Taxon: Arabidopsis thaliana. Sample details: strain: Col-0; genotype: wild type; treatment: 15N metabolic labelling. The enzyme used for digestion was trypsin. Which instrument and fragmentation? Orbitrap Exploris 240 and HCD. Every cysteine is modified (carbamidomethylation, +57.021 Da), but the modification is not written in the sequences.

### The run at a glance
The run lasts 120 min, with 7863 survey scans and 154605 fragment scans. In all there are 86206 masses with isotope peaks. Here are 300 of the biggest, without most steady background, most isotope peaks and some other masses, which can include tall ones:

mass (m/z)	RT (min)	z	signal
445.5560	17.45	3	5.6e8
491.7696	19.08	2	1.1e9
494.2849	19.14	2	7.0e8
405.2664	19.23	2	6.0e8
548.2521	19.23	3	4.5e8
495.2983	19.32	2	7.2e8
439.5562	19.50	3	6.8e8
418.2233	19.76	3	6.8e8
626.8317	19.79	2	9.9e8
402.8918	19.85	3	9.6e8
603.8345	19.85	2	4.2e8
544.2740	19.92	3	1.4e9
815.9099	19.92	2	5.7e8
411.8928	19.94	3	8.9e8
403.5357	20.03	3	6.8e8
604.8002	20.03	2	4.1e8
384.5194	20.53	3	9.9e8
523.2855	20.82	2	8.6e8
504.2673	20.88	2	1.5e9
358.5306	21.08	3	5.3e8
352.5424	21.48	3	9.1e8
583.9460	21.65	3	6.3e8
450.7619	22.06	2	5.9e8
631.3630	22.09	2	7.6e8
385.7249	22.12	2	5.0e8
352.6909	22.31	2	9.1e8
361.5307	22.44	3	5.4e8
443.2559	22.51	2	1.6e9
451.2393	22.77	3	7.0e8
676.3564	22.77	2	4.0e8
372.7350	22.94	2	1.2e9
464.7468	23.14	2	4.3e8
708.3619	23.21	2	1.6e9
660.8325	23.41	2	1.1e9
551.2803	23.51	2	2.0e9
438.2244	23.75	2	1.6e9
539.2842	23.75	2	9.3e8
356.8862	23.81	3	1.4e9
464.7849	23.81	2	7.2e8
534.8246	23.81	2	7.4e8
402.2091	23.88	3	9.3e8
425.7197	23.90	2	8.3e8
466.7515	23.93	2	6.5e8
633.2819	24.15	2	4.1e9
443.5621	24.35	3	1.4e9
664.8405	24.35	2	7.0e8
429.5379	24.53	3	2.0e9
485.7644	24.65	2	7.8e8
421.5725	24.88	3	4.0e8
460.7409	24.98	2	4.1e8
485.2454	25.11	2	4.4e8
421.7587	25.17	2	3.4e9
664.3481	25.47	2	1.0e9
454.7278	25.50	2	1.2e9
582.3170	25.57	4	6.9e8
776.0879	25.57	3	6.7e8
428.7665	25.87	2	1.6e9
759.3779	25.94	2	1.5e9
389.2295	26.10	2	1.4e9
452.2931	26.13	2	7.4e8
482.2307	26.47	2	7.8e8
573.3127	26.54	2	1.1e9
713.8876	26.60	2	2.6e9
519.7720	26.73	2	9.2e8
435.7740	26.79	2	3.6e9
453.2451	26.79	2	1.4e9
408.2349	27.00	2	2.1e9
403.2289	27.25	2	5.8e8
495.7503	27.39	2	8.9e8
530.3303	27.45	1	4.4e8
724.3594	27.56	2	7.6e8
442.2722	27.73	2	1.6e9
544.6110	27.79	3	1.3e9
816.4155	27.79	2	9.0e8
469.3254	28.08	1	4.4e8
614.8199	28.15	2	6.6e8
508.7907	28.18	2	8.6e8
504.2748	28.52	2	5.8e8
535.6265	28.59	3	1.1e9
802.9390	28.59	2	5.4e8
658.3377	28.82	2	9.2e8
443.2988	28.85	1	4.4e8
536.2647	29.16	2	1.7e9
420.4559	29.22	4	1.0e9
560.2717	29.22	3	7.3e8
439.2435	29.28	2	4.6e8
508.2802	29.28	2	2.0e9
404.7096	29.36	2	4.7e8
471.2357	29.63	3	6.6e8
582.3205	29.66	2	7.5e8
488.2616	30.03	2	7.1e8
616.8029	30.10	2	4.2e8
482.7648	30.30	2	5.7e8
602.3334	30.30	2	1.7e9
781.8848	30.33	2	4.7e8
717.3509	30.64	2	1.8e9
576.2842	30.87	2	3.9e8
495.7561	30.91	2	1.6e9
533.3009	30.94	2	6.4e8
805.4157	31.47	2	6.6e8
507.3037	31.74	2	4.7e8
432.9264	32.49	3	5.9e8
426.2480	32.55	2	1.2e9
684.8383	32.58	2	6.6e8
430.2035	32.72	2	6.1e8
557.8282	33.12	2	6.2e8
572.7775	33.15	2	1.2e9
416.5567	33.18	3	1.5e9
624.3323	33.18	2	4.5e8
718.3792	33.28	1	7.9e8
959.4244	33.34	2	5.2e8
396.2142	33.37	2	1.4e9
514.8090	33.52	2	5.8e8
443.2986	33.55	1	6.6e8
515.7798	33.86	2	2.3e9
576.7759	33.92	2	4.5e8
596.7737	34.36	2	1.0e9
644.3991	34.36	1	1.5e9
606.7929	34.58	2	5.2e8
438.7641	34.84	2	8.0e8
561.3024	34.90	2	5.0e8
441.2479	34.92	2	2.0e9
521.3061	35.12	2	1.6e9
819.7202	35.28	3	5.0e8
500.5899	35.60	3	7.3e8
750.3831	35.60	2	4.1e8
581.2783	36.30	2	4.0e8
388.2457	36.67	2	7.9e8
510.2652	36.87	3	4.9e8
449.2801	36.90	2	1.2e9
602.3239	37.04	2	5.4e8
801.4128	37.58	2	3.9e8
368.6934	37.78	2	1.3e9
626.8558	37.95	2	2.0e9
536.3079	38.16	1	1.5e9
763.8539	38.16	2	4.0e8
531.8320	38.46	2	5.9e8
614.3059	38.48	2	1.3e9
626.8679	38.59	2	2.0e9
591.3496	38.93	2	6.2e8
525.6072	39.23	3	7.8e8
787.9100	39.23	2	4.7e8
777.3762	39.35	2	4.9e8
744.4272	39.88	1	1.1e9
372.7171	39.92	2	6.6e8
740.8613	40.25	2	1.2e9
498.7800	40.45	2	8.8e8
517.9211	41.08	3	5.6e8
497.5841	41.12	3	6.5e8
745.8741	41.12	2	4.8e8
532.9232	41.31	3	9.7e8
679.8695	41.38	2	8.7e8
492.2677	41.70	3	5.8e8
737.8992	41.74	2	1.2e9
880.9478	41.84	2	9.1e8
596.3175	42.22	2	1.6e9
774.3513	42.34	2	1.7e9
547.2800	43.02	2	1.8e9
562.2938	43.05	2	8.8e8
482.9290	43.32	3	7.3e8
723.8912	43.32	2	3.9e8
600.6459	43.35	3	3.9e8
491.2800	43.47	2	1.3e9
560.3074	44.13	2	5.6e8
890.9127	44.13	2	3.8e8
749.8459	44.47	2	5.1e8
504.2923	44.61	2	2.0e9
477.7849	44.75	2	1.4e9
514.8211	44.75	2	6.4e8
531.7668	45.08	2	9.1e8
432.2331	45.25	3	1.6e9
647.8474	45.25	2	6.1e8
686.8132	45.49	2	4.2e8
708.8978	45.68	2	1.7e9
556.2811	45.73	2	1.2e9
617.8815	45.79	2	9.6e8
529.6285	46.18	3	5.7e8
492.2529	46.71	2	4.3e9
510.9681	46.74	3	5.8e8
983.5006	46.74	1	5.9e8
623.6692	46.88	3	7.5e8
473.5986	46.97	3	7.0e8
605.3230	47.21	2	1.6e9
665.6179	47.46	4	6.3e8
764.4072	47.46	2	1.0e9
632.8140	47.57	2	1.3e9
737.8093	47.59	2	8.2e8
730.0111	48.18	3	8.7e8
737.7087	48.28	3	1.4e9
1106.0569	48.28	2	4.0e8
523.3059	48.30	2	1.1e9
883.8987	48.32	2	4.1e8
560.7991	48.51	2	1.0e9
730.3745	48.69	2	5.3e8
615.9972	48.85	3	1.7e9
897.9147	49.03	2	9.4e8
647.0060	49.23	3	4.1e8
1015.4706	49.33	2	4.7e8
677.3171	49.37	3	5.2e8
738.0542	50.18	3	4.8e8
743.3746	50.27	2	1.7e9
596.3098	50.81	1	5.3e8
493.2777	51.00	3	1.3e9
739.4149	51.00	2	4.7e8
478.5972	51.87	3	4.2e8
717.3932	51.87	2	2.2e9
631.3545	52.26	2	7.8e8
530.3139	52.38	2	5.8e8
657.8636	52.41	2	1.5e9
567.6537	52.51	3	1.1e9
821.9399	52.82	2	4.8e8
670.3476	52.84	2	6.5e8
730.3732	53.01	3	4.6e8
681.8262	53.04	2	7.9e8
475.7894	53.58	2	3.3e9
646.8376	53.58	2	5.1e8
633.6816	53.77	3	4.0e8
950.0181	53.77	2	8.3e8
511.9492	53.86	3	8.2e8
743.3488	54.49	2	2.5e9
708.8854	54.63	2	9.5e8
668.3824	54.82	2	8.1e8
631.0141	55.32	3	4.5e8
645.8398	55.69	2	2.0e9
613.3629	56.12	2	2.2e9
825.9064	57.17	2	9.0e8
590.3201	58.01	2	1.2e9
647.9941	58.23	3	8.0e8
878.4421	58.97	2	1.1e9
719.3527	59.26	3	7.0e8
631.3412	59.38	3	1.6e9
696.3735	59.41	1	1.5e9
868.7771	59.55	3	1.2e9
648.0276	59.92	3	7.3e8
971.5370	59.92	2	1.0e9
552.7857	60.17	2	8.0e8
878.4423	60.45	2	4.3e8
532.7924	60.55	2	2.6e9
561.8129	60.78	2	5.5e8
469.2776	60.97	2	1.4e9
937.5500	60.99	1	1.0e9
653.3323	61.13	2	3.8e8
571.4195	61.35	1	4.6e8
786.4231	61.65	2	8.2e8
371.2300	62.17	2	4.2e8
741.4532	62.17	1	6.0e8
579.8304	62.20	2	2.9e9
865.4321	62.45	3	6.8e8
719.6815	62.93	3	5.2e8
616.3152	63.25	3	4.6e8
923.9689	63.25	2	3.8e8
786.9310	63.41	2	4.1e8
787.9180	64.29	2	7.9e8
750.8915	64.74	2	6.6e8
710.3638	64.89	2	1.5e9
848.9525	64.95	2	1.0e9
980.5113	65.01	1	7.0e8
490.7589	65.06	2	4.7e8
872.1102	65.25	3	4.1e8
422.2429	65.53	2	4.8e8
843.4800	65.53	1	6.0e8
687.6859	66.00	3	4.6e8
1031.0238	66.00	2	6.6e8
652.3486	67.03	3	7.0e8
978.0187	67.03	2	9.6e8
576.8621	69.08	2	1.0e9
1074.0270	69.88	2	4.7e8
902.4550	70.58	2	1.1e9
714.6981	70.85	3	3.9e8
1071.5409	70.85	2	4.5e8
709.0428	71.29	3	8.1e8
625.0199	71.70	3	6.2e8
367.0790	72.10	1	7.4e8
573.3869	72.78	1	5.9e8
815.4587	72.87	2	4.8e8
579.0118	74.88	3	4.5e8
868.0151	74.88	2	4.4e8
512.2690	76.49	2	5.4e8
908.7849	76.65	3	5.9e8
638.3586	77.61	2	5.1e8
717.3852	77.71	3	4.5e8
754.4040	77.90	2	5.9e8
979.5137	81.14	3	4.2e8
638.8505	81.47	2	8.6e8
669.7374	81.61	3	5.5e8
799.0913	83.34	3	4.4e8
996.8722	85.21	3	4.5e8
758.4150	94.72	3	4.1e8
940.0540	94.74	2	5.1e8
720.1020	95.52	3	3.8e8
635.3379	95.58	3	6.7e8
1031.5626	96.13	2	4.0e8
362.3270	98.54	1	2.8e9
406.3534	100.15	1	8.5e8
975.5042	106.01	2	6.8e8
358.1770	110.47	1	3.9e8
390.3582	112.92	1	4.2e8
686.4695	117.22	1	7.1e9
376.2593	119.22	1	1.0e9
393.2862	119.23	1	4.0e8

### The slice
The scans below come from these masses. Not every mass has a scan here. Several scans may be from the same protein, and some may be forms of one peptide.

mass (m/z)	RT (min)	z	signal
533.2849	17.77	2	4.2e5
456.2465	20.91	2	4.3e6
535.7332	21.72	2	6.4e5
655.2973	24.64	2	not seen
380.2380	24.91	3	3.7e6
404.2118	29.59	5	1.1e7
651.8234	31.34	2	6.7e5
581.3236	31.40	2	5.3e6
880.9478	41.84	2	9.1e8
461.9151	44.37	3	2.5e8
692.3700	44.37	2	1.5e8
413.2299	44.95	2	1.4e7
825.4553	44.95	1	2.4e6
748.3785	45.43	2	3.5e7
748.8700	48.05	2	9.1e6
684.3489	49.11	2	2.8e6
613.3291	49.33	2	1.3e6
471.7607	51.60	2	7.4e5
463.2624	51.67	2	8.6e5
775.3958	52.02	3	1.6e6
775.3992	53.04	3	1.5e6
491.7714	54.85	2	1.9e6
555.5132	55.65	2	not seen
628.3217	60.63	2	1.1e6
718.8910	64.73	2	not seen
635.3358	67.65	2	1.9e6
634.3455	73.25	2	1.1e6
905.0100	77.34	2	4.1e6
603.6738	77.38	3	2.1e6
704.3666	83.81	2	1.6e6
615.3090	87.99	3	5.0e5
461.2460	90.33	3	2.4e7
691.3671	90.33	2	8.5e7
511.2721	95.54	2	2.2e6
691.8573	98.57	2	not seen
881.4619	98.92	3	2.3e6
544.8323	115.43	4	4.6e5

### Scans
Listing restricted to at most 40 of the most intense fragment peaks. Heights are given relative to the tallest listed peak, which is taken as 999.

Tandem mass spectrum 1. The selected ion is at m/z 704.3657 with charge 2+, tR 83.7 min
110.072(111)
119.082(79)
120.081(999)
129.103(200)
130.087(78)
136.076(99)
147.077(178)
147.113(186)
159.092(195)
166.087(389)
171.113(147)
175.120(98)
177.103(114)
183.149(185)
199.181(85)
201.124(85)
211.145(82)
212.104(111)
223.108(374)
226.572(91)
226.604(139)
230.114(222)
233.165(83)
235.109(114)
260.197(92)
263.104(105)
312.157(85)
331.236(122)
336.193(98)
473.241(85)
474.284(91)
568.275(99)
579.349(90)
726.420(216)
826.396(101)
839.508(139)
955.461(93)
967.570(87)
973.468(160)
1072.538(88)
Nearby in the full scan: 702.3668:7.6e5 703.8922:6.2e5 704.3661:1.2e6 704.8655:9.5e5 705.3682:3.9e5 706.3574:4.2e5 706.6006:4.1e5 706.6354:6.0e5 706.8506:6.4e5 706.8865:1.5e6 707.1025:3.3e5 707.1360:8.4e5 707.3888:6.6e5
Interpretation: EEKNPIDFVLGF
P(correct): 85%
Alternatives: other [15%]
What each peak is:
- F immonium, 120.081
- y1, 166.087
- y2, 223.108
- b8, 973.468
- b7, 826.396
- y3, 336.193
- b8-H2O, 955.461
- b9, 1072.538
- int PIDF, 473.241

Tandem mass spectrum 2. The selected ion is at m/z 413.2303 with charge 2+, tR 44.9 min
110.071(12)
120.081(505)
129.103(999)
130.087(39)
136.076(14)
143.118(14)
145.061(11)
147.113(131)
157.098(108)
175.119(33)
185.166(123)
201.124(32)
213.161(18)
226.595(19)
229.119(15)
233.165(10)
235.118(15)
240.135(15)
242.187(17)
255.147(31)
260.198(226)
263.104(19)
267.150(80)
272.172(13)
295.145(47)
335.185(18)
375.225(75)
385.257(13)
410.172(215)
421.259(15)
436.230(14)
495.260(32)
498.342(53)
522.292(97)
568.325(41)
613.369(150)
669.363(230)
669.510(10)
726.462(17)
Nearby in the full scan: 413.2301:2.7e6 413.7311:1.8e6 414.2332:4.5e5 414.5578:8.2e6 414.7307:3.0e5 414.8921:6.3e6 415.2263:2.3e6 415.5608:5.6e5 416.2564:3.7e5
Interpretation: GVFFDIK
P(correct): 85%
Alternatives: other [15%]
What each peak is:
- a2, 129.103
- F immonium, 120.081
- y5, 669.363
- y2, 260.198
- int FFD, 410.172
- y1, 147.113
- b2, 157.098
- y4, 522.292
- int FF-CO, 267.150
- y3, 375.225
- int FF, 295.145
- y1-NH3, 130.087
- int DI-CO, 201.124
- int FD, 263.104
- y5^2+, 335.185
- y2-H2O, 242.187
- int DI, 229.119

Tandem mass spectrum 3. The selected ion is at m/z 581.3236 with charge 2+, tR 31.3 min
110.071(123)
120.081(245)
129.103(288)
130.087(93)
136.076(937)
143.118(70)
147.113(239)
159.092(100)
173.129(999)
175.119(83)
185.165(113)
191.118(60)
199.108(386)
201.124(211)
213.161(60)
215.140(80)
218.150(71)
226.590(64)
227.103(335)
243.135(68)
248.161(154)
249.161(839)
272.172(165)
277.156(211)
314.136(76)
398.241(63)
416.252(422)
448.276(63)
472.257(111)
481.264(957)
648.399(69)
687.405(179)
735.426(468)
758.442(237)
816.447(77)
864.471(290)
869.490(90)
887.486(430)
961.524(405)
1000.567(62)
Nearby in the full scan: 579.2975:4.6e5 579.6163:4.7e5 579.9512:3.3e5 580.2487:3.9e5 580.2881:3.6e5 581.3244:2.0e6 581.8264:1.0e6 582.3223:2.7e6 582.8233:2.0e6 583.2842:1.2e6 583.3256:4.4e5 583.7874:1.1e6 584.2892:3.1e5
Interpretation: SLPESSLSITK
P(correct): 99%
What each peak is:
- a2, 173.129
- y9^2+, 481.264
- y7, 735.426
- y9, 961.524
- int PE-CO, 199.108
- int PE, 227.103
- y8, 864.471
- y1-H2O, 129.103
- y1, 147.113
- b2, 201.124
- y2, 248.161
- y9-H2O^2+, 472.257
- y1-NH3, 130.087
- int IT, 215.140
- int PES, 314.136
- y6, 648.399
- y4, 448.276
Apparently also in the isolation window: YLEAGTLPTAK/2 at m/z 582.32, with y2 218.150, b2 277.156, y4 416.252, y7 687.405, y8 758.442, y9 887.486, y10 1000.567

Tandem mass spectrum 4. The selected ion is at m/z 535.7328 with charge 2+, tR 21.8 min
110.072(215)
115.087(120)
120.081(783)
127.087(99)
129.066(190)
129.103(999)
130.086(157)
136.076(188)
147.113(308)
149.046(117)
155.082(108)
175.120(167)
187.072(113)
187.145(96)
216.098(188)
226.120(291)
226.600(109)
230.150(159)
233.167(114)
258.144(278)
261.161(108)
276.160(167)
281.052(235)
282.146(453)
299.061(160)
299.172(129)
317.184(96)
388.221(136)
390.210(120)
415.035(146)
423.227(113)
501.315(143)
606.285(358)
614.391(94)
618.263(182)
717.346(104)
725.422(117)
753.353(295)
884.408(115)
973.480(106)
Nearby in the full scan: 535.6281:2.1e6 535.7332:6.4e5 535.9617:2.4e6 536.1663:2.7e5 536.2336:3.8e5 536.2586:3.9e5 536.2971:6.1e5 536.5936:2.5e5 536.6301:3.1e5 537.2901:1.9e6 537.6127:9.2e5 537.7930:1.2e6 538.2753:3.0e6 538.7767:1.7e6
Interpretation: ADMFSESQR
P(correct): 99%
What each peak is:
- F immonium, 120.081
- y5, 606.285
- y6, 753.353
- y1, 175.120
- y3, 390.210
- y7, 884.408
- b2, 187.072

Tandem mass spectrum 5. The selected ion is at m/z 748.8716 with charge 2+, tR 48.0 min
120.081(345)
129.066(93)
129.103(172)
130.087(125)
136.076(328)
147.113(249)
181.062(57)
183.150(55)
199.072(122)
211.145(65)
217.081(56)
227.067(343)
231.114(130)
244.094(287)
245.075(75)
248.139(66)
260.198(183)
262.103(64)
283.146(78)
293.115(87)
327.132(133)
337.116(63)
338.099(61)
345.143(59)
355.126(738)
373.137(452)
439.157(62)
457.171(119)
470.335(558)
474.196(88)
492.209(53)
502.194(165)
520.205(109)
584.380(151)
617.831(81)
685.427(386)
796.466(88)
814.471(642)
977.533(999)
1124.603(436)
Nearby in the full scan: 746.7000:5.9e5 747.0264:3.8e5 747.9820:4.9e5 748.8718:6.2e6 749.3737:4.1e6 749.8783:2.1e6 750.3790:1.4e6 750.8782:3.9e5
Interpretation: Q[Deamidated]DQFYETNPLLK
P(correct): 85%
Alternatives: QDQ[Deamidated]FYETNPLLK [10%]
The fragments leave the site open.
What each peak is, taking the likeliest candidate:
- y8, 977.533
- b3-H2O, 355.126
- y7, 814.471
- y4, 470.335
- b3, 373.137
- y9, 1124.603
- y6, 685.427
- F immonium, 120.081
- b2-H2O, 227.067
- Y immonium, 136.076
- int DQ, 244.094
- y1, 147.113
- y2, 260.198
- y1-H2O, 129.103
- b4-H2O, 502.194
- y5, 584.380
- y1-NH3, 130.087
- b4, 520.205
- y7-H2O, 796.466
- int YE, 293.115
- y10-H2O^2+, 617.831
- b2, 245.075
- int PL, 211.145
- a3, 345.143
- a2, 217.081
- int PL-CO, 183.150
- a4, 492.209

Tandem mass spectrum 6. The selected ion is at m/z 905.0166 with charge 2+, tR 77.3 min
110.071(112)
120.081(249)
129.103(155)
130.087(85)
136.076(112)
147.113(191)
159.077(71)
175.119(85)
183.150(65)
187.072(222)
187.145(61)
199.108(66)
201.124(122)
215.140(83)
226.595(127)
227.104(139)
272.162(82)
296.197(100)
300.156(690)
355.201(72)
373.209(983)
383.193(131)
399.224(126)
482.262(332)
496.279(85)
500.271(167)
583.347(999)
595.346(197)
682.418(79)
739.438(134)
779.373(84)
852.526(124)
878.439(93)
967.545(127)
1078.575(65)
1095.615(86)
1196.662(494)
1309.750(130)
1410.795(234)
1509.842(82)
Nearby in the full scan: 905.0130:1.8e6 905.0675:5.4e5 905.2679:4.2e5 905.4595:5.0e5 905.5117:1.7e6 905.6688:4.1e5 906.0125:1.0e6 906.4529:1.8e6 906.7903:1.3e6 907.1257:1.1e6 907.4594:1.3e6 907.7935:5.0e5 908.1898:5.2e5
Interpretation: DAIVTITQDLGVPLPEK
P(correct): 90%
What each peak is:
- y5, 583.347
- y3, 373.209
- b3, 300.156
- y11, 1196.662
- b5-H2O, 482.262
- y13, 1410.795
- b2, 187.072
- b6-H2O, 595.346
- y1, 147.113
- b5, 500.271
- y1-H2O, 129.103
- int PE, 227.104
- y7, 739.438
- y12, 1309.750
- y9, 967.545
- b4, 399.224
- y8, 852.526
- int VT, 201.124
- y10, 1095.615
- y1-NH3, 130.087
- int TI, 215.140
- y14, 1509.842
- a3, 272.162
- y6, 682.418
- y3-H2O, 355.201
- a2, 159.077
- int PE-CO, 199.108
- y10-NH3, 1078.575
- int TI-CO, 187.145

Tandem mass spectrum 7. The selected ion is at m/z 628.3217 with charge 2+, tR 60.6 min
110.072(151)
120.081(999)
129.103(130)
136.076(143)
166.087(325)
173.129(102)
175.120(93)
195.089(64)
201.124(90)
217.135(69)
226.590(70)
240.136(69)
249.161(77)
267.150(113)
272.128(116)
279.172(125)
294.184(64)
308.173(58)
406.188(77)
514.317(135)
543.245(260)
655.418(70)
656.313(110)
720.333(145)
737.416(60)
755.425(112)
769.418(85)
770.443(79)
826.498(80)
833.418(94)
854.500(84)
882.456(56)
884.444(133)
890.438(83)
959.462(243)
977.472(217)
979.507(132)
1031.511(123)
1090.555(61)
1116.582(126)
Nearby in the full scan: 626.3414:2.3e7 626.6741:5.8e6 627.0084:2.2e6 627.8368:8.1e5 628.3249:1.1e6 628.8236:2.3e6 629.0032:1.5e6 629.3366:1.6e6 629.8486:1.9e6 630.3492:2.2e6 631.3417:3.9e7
Interpretation: KSEGGFGGLGSLF
P(correct): 90%
What each peak is:
- F immonium, 120.081
- y1, 166.087
- b11-H2O, 959.462
- b11, 977.472
- b8, 720.333
- y2, 279.172
- int SL-CO, 173.129
- b9, 833.418
- int SL, 201.124
- b10, 890.438
- b12, 1090.555

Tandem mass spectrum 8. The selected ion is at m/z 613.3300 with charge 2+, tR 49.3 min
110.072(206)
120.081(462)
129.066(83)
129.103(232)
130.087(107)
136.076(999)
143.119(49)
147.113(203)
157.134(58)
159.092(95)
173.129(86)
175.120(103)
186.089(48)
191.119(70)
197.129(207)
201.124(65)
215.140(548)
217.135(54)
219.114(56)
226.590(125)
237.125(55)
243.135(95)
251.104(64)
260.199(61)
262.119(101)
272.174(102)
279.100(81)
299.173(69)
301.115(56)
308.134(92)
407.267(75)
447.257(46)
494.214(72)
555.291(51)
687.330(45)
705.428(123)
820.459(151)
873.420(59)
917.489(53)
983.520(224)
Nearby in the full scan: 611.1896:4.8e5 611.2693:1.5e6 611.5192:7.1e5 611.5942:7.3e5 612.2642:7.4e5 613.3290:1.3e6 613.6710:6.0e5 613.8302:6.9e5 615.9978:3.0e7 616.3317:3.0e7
Interpretation: EIYDGQLFIK
P(correct): 99%
What each peak is:
- Y immonium, 136.076
- a2, 215.140
- F immonium, 120.081
- y1-H2O, 129.103
- y8, 983.520
- y1, 147.113
- y7, 820.459
- y6, 705.428
- y1-NH3, 130.087
- b2, 243.135
- int YD, 279.100
- y3, 407.267
- int GQL, 299.173
- int YD-CO, 251.104
- y2, 260.199
- int DGQ, 301.115
- int GQ, 186.089

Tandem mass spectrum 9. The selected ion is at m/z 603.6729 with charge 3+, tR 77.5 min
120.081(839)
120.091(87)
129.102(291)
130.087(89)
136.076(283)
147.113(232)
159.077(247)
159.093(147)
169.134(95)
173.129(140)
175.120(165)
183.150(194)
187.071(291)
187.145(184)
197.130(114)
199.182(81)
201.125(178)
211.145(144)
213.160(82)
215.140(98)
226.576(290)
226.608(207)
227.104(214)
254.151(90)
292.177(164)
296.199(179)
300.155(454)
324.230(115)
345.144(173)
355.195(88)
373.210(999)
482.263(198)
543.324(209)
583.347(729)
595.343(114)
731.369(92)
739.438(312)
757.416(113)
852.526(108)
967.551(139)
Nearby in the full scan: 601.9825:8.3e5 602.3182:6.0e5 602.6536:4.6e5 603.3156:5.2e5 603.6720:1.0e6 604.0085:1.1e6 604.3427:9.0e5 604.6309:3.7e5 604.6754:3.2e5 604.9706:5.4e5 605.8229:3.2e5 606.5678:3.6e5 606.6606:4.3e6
Same neutral mass as scan 6, at another charge and at about the same time. Recurring here: that scan's b2, b3, y1, y3, y5, y7, y8 and y9.
Interpretation: DAIVTITQDLGVPLPEK
P(correct): 99%
What each peak is:
- y3, 373.210
- y5, 583.347
- b3, 300.155
- y7, 739.438
- y1-H2O, 129.102
- b2, 187.071
- a2, 159.077
- y1, 147.113
- int PE, 227.104
- b5-H2O, 482.263
- int PL-CO, 183.150
- int TI-CO, 187.145
- int VT, 201.125
- int TQD, 345.144
- y5^2+, 292.177
- int PL, 211.145
- int VT-CO, 173.129
- y9, 967.551
- int VP, 197.130
- b6-H2O, 595.343
- y8, 852.526
- int TI, 215.140
- int VP-CO, 169.134
- int GVP, 254.151
- y1-NH3, 130.087
- y3-H2O, 355.195
- int IV, 213.160

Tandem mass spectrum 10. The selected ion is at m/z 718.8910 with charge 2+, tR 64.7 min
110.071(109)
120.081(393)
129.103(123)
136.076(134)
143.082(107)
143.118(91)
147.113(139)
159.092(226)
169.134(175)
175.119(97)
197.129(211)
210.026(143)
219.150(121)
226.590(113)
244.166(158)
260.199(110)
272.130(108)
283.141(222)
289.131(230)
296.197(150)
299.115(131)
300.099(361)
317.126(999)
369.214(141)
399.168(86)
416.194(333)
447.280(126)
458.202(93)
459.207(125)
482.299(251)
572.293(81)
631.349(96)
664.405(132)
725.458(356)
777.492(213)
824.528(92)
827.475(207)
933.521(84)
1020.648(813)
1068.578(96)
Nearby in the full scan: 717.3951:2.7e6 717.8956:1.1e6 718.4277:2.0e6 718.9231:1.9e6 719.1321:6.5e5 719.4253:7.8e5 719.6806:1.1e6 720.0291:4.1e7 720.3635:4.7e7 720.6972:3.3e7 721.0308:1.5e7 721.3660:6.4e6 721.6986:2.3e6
Interpretation: WAFVQLPYSAVR
P(correct): 60%
Alternatives: KCKSVLSSASELK [15%]; other [25%]
More than one peptide fits the precursor and some of the fragments.
What each peak is, taking the likeliest candidate:
- F immonium, 120.081
- W immonium, 159.092
- Y immonium, 136.076
- y1, 175.119
- y8, 933.521

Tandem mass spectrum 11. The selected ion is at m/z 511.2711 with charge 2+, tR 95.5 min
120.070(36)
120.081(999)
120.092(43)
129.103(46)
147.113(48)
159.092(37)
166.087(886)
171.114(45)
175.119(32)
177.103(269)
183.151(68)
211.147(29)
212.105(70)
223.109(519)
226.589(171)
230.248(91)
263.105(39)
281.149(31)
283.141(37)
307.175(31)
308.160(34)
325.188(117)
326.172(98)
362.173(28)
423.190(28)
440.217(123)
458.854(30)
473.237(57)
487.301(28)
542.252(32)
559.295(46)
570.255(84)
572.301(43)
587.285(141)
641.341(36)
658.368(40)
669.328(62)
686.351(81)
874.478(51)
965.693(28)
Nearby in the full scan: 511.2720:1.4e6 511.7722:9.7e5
Against scan 1, the neutral mass is about 386.19 Da lighter. The peaks in common include that scan's y1 and y2. Moved by the same mass: that scan's b7 to 440.217 (b4 here), b8 to 587.285 (b5 here), b9 to 686.351 (b6 here).
Interpretation: NPIDFVLGF
P(correct): 99%
What each peak is:
- F immonium, 120.081
- y1, 166.087
- y2, 223.109
- b5, 587.285
- b4, 440.217
- b3, 325.188
- int PID, 326.172
- b5-NH3, 570.255
- b6, 686.351
- b2, 212.105
- int PI-CO, 183.151
- b6-NH3, 669.328
- int LG, 171.114
- int DF, 263.105
- b3-NH3, 308.160
- b3-H2O, 307.175
- int PI, 211.147
- int DFV, 362.173
- b4-NH3, 423.190

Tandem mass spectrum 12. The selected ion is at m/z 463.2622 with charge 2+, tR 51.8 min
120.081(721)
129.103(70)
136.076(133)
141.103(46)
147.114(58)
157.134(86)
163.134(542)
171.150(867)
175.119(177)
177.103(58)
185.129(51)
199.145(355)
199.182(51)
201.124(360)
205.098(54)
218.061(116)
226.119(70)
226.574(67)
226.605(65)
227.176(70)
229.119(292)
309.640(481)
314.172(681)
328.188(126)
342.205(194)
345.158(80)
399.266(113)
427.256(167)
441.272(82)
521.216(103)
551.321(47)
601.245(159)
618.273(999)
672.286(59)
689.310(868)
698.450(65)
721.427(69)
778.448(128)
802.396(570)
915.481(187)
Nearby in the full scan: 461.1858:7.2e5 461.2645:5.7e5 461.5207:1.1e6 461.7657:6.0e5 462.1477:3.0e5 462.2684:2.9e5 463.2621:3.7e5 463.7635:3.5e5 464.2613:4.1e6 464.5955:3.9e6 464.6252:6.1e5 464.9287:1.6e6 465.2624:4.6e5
Interpretation: FGGLGSLFK
P(correct): 75%
Alternatives: other [25%]
What each peak is:
- F immonium, 120.081
- y8, 778.448
- y1-H2O, 129.103
- y7, 721.427
- a2, 177.103
- y1, 147.114
- b2, 205.098
- y5, 551.321

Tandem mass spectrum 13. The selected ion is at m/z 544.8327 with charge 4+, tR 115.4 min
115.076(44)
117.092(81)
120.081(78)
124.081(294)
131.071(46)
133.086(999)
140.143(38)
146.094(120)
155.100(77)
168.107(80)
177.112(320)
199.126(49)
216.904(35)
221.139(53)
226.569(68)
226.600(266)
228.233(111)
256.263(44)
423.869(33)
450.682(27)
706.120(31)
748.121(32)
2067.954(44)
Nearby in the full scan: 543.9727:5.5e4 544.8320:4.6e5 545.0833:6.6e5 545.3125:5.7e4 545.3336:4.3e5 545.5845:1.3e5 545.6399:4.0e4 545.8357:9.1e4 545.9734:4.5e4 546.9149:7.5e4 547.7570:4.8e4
Interpretation: no peptide assigned

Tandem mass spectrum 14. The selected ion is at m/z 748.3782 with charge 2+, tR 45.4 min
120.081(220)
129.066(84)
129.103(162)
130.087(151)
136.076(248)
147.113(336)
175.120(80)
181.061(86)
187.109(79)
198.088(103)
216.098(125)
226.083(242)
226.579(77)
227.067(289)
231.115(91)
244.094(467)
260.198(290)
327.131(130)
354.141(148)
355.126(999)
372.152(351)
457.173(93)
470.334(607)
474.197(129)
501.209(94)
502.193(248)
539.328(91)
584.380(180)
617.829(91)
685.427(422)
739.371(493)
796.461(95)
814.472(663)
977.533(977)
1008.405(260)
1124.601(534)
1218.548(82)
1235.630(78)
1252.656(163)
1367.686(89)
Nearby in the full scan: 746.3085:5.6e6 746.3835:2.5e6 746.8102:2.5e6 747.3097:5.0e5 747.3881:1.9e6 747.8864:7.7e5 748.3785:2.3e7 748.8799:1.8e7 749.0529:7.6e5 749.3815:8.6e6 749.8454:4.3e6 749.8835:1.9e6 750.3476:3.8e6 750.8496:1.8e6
Relative to scan 5, the neutral mass is about 0.99 Da lighter. The peaks in common include scan 5's y1, y2, y4, y5, y6, y7, y8 and y9. Shifted by that mass: that scan's b2 to 244.094, b3 to 372.152.
Interpretation: QDQFYETNPLLK
P(correct): 99%
What each peak is:
- b3-NH3, 355.126
- y8, 977.533
- y7, 814.472
- y4, 470.334
- y9, 1124.601
- p-H2O^2+, 739.371
- b2, 244.094
- y6, 685.427
- b3, 372.152
- y1, 147.113
- y2, 260.198
- b2-NH3, 227.067
- b8-H2O, 1008.405
- Y immonium, 136.076
- b4-NH3, 502.193
- b2-H2O, 226.083
- F immonium, 120.081
- y5, 584.380
- y10, 1252.656
- y1-H2O, 129.103
- y1-NH3, 130.087
- b3-H2O, 354.141
- a2, 216.098
- y7-H2O, 796.461
- b4-H2O, 501.209
- y10-H2O^2+, 617.829
- y11, 1367.686
- b10-H2O, 1218.548
- y10-NH3, 1235.630

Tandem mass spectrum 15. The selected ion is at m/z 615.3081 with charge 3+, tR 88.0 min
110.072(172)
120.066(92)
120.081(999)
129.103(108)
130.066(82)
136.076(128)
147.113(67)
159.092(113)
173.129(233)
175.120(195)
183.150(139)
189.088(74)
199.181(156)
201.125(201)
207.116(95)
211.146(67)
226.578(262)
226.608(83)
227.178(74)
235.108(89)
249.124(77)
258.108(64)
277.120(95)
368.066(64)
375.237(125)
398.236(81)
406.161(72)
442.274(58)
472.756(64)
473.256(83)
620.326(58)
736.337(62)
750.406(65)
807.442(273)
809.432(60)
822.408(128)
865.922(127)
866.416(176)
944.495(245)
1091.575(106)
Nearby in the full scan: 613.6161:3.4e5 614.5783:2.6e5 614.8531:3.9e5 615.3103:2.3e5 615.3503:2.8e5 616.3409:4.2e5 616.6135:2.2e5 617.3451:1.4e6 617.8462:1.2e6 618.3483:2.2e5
Interpretation: ISFEEFFHGLFDTVR
P(correct): 99%
What each peak is:
- F immonium, 120.081
- y7, 807.442
- y8, 944.495
- a2, 173.129
- b2, 201.125
- y1, 175.120
- y14^2+ isotope, 866.416
- H immonium, 110.072
- y13^2+, 822.408
- y14^2+, 865.922
- y3, 375.237
- y9, 1091.575
- int FE, 277.120
- int SF-CO, 207.116
- int SF, 235.108
- int FE-CO, 249.124
- int FEE, 406.161
- y6, 750.406
- y8^2+, 472.756

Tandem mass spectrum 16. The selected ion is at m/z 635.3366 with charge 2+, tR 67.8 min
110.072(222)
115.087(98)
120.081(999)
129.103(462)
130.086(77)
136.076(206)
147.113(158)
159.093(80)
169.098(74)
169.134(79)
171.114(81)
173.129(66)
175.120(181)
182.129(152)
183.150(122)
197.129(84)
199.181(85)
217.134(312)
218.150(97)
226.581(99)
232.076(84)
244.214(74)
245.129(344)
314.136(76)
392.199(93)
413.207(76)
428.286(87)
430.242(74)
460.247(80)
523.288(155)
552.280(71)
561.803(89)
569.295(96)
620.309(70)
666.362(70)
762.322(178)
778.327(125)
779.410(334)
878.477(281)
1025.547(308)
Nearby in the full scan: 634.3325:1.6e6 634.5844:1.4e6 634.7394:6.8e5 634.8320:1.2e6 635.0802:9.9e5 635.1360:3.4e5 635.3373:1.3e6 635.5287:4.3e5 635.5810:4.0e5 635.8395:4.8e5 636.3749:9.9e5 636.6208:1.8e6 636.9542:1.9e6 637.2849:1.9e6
Interpretation: FPFVSEFLQR
P(correct): 99%
What each peak is:
- F immonium, 120.081
- b2, 245.129
- y6, 779.410
- a2, 217.134
- y8, 1025.547
- y7, 878.477
- y1, 175.120
- b3, 392.199
- y9^2+, 561.803

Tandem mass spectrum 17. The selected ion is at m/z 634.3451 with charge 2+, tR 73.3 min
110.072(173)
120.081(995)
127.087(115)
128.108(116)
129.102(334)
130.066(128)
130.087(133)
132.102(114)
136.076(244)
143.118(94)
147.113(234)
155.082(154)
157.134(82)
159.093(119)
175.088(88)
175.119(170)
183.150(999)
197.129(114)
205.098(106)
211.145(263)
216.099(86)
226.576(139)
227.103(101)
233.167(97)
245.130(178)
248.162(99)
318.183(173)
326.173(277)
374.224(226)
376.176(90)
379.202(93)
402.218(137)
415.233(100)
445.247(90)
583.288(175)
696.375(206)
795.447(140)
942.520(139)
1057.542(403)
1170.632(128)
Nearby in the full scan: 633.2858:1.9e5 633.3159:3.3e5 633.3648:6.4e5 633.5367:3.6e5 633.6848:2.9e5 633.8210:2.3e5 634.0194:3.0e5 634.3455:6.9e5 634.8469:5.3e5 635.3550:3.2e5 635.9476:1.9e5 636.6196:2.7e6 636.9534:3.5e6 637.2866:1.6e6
Interpretation: PIDFVLGFMTK
P(correct): 99%
What each peak is:
- a2, 183.150
- F immonium, 120.081
- y9, 1057.542
- y1-H2O, 129.102
- b3, 326.173
- b2, 211.145
- y1, 147.113
- y6, 696.375
- y5, 583.288
- int LGF, 318.183
- y7, 795.447
- y8, 942.520
- y1-NH3, 130.087
- y10, 1170.632
- int GF, 205.098
- y2, 248.162
- y3, 379.202

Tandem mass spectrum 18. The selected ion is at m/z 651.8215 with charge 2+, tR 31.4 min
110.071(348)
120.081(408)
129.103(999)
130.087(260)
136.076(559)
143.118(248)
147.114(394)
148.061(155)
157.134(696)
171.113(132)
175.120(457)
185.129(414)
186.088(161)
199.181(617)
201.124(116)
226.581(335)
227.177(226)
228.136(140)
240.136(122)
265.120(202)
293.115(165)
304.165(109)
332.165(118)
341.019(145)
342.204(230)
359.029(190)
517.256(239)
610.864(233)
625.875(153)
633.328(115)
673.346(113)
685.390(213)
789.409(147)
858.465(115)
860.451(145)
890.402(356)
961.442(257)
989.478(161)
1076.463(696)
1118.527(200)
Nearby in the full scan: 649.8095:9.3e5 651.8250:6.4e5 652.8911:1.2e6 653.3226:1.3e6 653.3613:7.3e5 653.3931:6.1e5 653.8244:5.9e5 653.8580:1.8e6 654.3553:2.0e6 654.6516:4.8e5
Interpretation: ILDAGCGVGGPMR
P(correct): 99%
What each peak is:
- y11, 1076.463
- a2, 199.181
- y1, 175.120
- y9, 890.402
- y10, 961.442
- y5, 517.256
- b3, 342.204
- b2, 227.177
- y7, 673.346

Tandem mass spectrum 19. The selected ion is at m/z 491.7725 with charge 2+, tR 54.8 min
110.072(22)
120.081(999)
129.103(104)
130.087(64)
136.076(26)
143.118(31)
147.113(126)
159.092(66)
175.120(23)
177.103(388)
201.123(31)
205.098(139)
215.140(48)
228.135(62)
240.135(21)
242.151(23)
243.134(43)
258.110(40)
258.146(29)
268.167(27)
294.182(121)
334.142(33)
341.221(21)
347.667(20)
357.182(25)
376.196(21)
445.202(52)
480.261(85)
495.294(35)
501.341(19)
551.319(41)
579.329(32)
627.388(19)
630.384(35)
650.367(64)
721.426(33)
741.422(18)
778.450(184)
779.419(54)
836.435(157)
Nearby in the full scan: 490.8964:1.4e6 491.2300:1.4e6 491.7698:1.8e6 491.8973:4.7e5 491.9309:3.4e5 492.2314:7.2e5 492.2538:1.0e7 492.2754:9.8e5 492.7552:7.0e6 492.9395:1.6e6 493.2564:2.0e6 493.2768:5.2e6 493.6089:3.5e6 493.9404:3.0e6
Interpretation: GFGGLGSLFK
P(correct): 99%
What each peak is:
- F immonium, 120.081
- a2, 177.103
- y8, 778.450
- b9, 836.435
- b2, 205.098
- y1, 147.113
- y2, 294.182
- y1-H2O, 129.103
- y1-NH3, 130.087
- int GGL, 228.135
- y5, 551.319
- y7, 721.426
- int SL, 201.123
- int LGS, 258.146
- int LGS-H2O, 240.135

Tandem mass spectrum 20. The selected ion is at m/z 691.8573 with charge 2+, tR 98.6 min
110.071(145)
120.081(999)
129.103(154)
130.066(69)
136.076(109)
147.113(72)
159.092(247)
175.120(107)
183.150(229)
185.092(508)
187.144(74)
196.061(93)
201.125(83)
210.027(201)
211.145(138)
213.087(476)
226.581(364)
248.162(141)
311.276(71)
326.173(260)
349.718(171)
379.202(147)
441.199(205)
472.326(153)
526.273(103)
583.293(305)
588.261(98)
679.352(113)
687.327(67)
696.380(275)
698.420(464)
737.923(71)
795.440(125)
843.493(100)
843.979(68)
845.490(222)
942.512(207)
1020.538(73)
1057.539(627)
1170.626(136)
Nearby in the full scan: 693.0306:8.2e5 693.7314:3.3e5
Against scan 17, the neutral mass is about 115.02 Da heavier. Shared peaks include scan 17's y2, y3, y5, y6, y7, y8, y9 and y10. Moved by the same mass: that scan's b2 to 326.173 (b3 here), b3 to 441.199 (b4 here).
Interpretation: N[Deamidated]PIDFVLGFMTK
P(correct): 95%
What each peak is:
- F immonium, 120.081
- y9, 1057.539
- a2, 185.092
- b2, 213.087
- y5, 583.293
- y6, 696.380
- b3, 326.173
- int PI-CO, 183.150
- y8, 942.512
- b4, 441.199
- y1-H2O, 129.103
- y3, 379.202
- y2, 248.162
- int PI, 211.145
- y10, 1170.626
- y7, 795.440
- y6-NH3, 679.352
- y4, 526.273
- b5, 588.261
- b2-NH3, 196.061
- y1, 147.113
- b6, 687.327

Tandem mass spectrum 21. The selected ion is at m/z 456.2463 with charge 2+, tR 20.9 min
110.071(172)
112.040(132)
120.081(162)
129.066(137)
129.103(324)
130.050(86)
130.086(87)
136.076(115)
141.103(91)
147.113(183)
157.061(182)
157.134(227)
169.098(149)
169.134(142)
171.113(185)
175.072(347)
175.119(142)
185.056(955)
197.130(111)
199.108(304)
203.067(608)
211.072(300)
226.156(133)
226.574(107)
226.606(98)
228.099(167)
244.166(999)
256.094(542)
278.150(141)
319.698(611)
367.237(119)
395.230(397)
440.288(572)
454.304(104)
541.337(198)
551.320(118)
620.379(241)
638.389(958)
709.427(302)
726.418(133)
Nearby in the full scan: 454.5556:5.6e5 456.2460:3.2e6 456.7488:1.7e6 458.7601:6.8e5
Interpretation: N[Deamidated]SAPTPVPK
P(correct): 98%
What each peak is:
- y2, 244.166
- y6, 638.389
- b2-H2O, 185.056
- y6^2+, 319.698
- b2, 203.067
- y4, 440.288
- b3-H2O, 256.094
- int PTPV, 395.230
- a2, 175.072
- y1-H2O, 129.103
- int PT, 199.108
- y7, 709.427
- y6-H2O, 620.379
- y5, 541.337
- int PT-CO, 171.113
- y1, 147.113
- int AP, 169.098
- int PV-CO, 169.134
- y2-H2O, 226.156
- int PV, 197.130
- int AP-CO, 141.103
- y1-NH3, 130.086

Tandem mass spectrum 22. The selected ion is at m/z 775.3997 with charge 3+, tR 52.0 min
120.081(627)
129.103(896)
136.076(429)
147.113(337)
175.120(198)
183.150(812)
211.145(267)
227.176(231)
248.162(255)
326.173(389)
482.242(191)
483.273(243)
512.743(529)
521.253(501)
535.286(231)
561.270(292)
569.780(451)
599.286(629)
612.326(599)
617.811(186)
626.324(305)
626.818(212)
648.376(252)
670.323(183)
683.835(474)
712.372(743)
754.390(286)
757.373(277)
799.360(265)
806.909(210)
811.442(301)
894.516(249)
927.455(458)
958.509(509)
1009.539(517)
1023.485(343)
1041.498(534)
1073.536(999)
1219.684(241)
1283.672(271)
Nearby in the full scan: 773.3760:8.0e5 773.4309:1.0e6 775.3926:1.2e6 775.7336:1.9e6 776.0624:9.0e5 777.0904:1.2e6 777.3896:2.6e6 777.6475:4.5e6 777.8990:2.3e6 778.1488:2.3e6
Interpretation: GGSGGPKEEKNPIDFVLGFM[Oxidation]TK
P(correct): 99%
What each peak is:
- y9, 1073.536
- y1-H2O, 129.103
- int PI-CO, 183.150
- y6, 712.372
- y5, 599.286
- F immonium, 120.081
- b11, 1041.498
- b11-NH3^2+, 512.743
- y9-CH4SO, 1009.539
- y8, 958.509
- b11^2+, 521.253
- b14^2+, 683.835
- b10, 927.455
- b12^2+, 569.780
- int PID, 326.173
- b11-H2O, 1023.485
- y1, 147.113
- b13^2+, 626.324
- y7, 811.442
- b12-NH3^2+, 561.270
- b15^2+, 757.373
- y11, 1283.672
- int PI, 211.145
- b9, 799.360
- y2, 248.162
- y6-CH4SO, 648.376
- y8-CH4SO, 894.516
- y5-CH4SO, 535.286
- b16^2+, 806.909
- b13-NH3^2+, 617.811
- b8, 670.323

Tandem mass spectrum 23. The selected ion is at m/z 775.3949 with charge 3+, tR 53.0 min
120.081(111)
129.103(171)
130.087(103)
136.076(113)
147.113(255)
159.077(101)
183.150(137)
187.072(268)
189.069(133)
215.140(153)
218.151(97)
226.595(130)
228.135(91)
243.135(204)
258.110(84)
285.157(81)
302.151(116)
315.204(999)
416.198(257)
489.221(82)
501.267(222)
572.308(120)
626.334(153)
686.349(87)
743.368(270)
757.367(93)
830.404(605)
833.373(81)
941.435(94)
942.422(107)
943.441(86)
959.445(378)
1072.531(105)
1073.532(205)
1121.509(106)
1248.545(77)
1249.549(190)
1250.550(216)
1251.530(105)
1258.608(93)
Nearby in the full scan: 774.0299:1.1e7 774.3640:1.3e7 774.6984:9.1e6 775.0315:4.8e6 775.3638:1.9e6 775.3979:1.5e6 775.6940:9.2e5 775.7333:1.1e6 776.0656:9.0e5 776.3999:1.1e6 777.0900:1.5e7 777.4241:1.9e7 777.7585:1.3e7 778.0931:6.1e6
The same precursor as scan 22. Shared peaks include that scan's b15^2+, y1 and y9.
Interpretation: GGSGGPKEEKNPIDFVLGFM[Oxidation]TK
P(correct): 60%
Alternatives: other [40%]
What each peak is:
- y1, 147.113
- y9, 1073.532
- y1-H2O, 129.103
- F immonium, 120.081
- b12-NH3, 1121.509
- y1-NH3, 130.087
- b15^2+, 757.367
Apparently also in the isolation window: MGINPIMM[Oxidation]SAGELESGNAGEPAK/3 at m/z 774.03, with b2 189.069, y2 218.151, b3 302.151, y3 315.204, b4 416.198, y5 501.267, b6 626.334, y7 686.349, y8 743.368, y9 830.404, y10 959.445, y11 1072.531, b12 1248.545

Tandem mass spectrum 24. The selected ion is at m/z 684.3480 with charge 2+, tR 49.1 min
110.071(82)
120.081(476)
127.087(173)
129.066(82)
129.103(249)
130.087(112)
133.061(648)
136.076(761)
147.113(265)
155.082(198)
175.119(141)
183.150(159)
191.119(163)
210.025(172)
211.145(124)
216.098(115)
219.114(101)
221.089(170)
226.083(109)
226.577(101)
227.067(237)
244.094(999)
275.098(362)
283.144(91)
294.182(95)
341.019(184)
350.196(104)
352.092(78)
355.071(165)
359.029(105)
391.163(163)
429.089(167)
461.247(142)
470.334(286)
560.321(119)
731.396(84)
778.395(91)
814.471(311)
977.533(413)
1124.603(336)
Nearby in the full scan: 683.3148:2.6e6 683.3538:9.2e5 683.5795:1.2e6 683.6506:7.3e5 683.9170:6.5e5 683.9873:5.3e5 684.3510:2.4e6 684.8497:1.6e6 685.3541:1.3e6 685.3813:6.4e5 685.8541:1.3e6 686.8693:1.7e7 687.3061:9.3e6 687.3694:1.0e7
Relative to scan 14, this peptide measures about 128.06 Da lighter. Recurring here: that scan's y1, y4, y7, y8 and y9. Shifted by that mass: that scan's b3 to 244.094 (b2 here).
Interpretation: DQFYETNPLLK
P(correct): 99%
What each peak is:
- b2, 244.094
- Y immonium, 136.076
- F immonium, 120.081
- y8, 977.533
- y9, 1124.603
- y7, 814.471
- y4, 470.334
- y1, 147.113
- y1-H2O, 129.103
- b2-NH3, 227.067
- b3, 391.163
- int PL-CO, 183.150
- int PL, 211.145
- a2, 216.098
- y1-NH3, 130.087
- b2-H2O, 226.083

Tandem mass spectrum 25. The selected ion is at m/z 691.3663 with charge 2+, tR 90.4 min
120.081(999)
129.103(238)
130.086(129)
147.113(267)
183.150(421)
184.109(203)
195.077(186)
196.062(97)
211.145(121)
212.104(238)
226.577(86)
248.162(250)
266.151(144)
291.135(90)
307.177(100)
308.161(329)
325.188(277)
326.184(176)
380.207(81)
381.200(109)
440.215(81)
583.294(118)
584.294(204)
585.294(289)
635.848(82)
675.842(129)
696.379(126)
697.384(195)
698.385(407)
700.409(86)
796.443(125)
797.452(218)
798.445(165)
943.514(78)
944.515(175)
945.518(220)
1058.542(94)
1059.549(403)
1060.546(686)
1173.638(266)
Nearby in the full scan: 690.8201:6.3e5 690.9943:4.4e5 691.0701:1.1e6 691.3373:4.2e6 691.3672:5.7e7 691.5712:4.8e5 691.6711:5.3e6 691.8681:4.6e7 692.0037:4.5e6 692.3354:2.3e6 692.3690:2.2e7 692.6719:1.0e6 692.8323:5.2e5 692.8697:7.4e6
Against scan 20, the neutral mass is about 0.98 Da lighter. Shared peaks include that scan's y1, y2, y5 and y6. Moved by the same mass: that scan's b2 to 212.104, b3 to 325.188, b4 to 440.215.
Interpretation: NPIDFVLGFMTK
P(correct): 99%
What each peak is:
- F immonium, 120.081
- b3-NH3, 308.161
- b3, 325.188
- y1, 147.113
- y2, 248.162
- y1-H2O, 129.103
- b2, 212.104
- a2, 184.109
- b2-NH3, 195.077
- y1-NH3, 130.086
- y6, 696.379
- y5, 583.294
- b3-H2O, 307.177
- b4, 440.215

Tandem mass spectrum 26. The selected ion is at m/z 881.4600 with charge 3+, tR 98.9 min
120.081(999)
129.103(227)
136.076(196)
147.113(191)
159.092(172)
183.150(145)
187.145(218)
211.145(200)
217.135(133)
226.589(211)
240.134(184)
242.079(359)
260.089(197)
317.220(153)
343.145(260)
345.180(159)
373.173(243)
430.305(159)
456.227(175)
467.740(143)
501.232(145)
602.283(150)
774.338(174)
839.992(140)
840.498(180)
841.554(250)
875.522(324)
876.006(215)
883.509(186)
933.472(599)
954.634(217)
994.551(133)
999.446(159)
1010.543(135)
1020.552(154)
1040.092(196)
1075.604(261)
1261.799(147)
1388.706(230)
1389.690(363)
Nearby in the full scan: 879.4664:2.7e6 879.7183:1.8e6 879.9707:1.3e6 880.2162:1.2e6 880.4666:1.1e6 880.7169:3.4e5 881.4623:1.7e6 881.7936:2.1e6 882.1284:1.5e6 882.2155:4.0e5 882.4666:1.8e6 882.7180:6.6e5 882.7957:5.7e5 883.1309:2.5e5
Interpretation: GSLPLLSLDNPFPMNLPENLFGEK
P(correct): 60%
Alternatives: other [40%]
What each peak is:
- F immonium, 120.081
- y8, 933.472
- int PMN, 343.145
- y12, 1388.706
- y1-H2O, 129.103
- y1, 147.113
- b3-H2O, 240.134
- int NPFP, 456.227
- y6-H2O^2+, 345.180
- b10, 1010.543

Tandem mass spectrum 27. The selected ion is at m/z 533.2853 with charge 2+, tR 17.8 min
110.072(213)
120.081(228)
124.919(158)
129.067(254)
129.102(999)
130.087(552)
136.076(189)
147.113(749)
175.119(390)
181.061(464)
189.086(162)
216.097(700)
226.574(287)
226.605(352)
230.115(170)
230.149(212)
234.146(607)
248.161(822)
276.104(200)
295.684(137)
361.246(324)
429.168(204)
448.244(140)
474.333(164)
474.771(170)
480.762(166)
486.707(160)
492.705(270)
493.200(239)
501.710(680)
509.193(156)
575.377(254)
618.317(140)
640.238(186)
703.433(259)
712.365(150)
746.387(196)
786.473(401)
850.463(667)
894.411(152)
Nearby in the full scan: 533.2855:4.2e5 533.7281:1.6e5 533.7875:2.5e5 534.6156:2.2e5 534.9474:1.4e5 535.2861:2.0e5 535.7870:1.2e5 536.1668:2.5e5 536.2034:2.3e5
Interpretation: SQM[Oxidation]QTIITK
P(correct): 99%
What each peak is:
- y1-H2O, 129.102
- y2, 248.161
- y1, 147.113
- b2, 216.097
- y7, 850.463
- y1-NH3, 130.087
- y7-CH4SO, 786.473
- y3, 361.246
- y6, 703.433
- y5, 575.377
- y2-H2O, 230.149
- y8-H2O^2+, 480.762
- y4, 474.333

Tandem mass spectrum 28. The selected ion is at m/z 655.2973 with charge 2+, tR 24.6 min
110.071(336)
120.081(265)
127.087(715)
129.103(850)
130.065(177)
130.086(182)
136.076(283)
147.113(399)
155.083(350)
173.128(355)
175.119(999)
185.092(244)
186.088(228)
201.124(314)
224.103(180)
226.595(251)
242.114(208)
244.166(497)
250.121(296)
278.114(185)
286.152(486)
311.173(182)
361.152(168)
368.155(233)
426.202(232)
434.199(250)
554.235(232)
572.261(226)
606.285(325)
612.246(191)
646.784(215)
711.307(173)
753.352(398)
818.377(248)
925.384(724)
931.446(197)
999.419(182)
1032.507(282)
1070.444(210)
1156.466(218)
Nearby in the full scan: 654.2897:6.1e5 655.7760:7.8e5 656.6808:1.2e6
Compared with scan 4, this peptide measures about 239.13 Da heavier. Shared peaks include that scan's y1, y5 and y6. Shifted by that mass: that scan's b2 to 426.202 (b4 here).
Interpretation: [Gln->pyro-Glu]-QKADMFSESQR
P(correct): 99%
What each peak is:
- y1, 175.119
- y2-NH3, 286.152
- y6, 753.352
- y5, 606.285
- F immonium, 120.081
- b4, 426.202
- p-NH3^2+, 646.784
- y9, 1070.444
- y8, 999.419
- b3, 311.173

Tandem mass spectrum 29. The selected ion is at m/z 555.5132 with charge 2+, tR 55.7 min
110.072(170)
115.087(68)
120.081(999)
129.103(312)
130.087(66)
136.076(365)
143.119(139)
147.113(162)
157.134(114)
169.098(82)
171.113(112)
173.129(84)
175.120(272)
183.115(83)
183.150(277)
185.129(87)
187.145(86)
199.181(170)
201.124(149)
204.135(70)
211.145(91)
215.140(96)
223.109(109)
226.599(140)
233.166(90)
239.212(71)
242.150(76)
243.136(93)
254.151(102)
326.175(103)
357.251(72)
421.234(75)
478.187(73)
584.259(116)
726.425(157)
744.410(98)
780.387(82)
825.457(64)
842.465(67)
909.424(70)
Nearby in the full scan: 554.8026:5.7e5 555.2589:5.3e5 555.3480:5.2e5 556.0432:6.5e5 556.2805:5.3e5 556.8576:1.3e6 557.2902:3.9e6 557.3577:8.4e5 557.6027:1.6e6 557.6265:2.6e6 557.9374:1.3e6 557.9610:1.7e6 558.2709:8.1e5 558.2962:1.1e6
Interpretation: no peptide assigned

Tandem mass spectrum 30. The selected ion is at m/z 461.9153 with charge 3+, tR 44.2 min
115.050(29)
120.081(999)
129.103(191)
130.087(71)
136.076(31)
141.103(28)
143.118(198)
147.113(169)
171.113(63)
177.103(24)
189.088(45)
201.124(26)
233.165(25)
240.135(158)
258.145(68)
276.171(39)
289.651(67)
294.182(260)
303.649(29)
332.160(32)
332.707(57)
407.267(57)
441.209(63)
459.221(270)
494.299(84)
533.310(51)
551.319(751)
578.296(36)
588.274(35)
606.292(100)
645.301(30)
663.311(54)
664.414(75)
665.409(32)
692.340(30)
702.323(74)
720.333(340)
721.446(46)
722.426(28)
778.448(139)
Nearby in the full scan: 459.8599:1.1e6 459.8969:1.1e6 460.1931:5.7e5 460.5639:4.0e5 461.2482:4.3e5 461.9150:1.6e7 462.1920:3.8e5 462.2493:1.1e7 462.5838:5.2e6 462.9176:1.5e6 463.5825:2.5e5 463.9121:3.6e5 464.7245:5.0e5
Compared with scan 7, this peptide measures about 128.10 Da heavier. Shared peaks include that scan's b8. Shifted by that mass: that scan's y1 to 294.182 (y2 here), y2 to 407.267 (y3 here).
Interpretation: KSEGGFGGLGSLFK
P(correct): 98%
What each peak is:
- F immonium, 120.081
- y5, 551.319
- b8, 720.333
- b5, 459.221
- y2, 294.182
- int GL-CO, 143.118
- y1-H2O, 129.103
- y1, 147.113
- int LGS-H2O, 240.135
- y8, 778.448
- b6, 606.292
- y4, 494.299
- b8-H2O, 702.323
- y1-NH3, 130.087
- int LGS, 258.145
- int GL, 171.113
- b5-H2O, 441.209
- y3, 407.267
- y6^2+, 332.707
- b7, 663.311
- y5-H2O, 533.310
- y2-H2O, 276.171
- a6, 578.296
- b6-H2O, 588.274
- b7^2+, 332.160
- a8, 692.340
- b7-H2O, 645.301
- b6^2+, 303.649
- int GG, 115.050
- int SL, 201.124

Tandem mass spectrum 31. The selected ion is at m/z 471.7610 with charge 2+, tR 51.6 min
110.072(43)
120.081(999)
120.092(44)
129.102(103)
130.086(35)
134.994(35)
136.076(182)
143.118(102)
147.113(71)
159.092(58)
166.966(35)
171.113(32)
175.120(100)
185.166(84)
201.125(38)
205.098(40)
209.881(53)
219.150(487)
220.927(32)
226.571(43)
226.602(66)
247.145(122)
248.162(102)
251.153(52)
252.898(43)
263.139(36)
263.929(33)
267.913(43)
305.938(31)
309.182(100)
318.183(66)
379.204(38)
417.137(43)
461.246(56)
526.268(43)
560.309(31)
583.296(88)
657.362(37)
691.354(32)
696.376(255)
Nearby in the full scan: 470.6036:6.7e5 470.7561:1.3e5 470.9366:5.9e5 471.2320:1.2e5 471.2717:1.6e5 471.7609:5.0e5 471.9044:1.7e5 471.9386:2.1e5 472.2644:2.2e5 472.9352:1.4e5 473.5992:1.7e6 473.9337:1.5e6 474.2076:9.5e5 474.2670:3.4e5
Relative to scan 17, the neutral mass is about 325.17 Da lighter. Shared peaks include that scan's y1, y2, y3, y5 and y6.
Interpretation: FVLGFMTK
P(correct): 99%
What each peak is:
- F immonium, 120.081
- a2, 219.150
- y6, 696.376
- b2, 247.145
- y1-H2O, 129.102
- y2, 248.162
- int LG-CO, 143.118
- y5, 583.296
- y1, 147.113
- int LGF, 318.183
- y4, 526.268
- int GF, 205.098
- y3, 379.204
- y1-NH3, 130.086
- int LG, 171.113

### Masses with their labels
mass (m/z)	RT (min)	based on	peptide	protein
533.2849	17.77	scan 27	SQM[Oxidation]QTIITK	ATAB2
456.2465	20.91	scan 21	N[Deamidated]SAPTPVPK	F13I12.120
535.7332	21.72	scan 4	ADMFSESQR	At2g21870
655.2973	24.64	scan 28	[Gln->pyro-Glu]-QKADMFSESQR	At2g21870
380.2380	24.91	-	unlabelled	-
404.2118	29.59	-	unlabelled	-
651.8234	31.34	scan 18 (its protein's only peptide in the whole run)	ILDAGCGVGGPMR	SMT3 (rests on one peptide)
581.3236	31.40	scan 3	SLPESSLSITK	ATAB2
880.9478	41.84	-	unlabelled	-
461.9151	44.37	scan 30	KSEGGFGGLGSLFK	F13I12.120
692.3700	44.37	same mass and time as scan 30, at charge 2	KSEGGFGGLGSLFK	F13I12.120
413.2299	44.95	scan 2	GVFFDIK	At2g21870
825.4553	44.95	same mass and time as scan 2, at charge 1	GVFFDIK	At2g21870
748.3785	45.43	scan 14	QDQFYETNPLLK	F13I12.120
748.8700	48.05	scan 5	Q[Deamidated]DQFYETNPLLK (site uncertain)	F13I12.120
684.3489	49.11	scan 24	DQFYETNPLLK	F13I12.120
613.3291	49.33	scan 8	EIYDGQLFIK	hypothetical protein (A0A7G2EWY0)
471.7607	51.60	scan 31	FVLGFMTK	F13I12.120
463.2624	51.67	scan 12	FGGLGSLFK (uncertain)	F13I12.120, if the peptide is right
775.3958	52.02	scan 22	GGSGGPKEEKNPIDFVLGFM[Oxidation]TK	F13I12.120
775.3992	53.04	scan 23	GGSGGPKEEKNPIDFVLGFM[Oxidation]TK (uncertain)	F13I12.120, if the peptide is right
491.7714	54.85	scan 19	GFGGLGSLFK	F13I12.120
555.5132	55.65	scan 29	unlabelled	-
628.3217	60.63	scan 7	KSEGGFGGLGSLF	F13I12.120
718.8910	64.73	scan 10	WAFVQLPYSAVR (uncertain)	ATAB2, if the peptide is right
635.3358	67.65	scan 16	FPFVSEFLQR	hypothetical protein (A0A7G2EWY0)
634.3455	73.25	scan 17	PIDFVLGFMTK	F13I12.120
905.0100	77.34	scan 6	DAIVTITQDLGVPLPEK	ATAB2
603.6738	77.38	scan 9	DAIVTITQDLGVPLPEK	ATAB2
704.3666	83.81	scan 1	EEKNPIDFVLGF	F13I12.120
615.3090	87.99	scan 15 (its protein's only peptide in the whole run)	ISFEEFFHGLFDTVR	MAH20.14 (rests on one peptide)
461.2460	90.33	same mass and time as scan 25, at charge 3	NPIDFVLGFMTK	F13I12.120
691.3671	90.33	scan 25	NPIDFVLGFMTK	F13I12.120
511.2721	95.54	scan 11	NPIDFVLGF	F13I12.120
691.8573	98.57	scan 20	N[Deamidated]PIDFVLGFMTK	F13I12.120
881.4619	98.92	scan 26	GSLPLLSLDNPFPMNLPENLFGEK (uncertain)	ATAB2, if the peptide is right
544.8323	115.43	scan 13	unlabelled	-

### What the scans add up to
- Scans 1, 5, 7, 11, 14, 17, 19, 20, 21, 22, 24, 25, 30 and 31: 12 peptides of Thylakoid soluble phosphoprotein (F13I12.120, Q9SD66). These scans cover residues 23-56 and 77-99 of its 100 residues. Scans 12 and 23 may belong here too.
- Scans 2, 4 and 28: 3 peptides of Probable ATP synthase 24 kDa subunit, mitochondrial (At2g21870, Q9SJ12). These scans cover residues 49-55 and 92-102 of its 240 residues.
- Scans 3, 6, 9 and 27: 3 peptides of Protein TAB2 homolog, chloroplastic (ATAB2, Q9SFB3). These scans cover residues 50-60, 139-155 and 161-169 of its 374 residues. Scans 10 and 26 may belong here too.
- Scans 8 and 16: 2 peptides of hypothetical protein (AT9943_LOCUS15482, A0A7G2EWY0). These scans cover residues 114-123 and 249-258 of its 875 residues.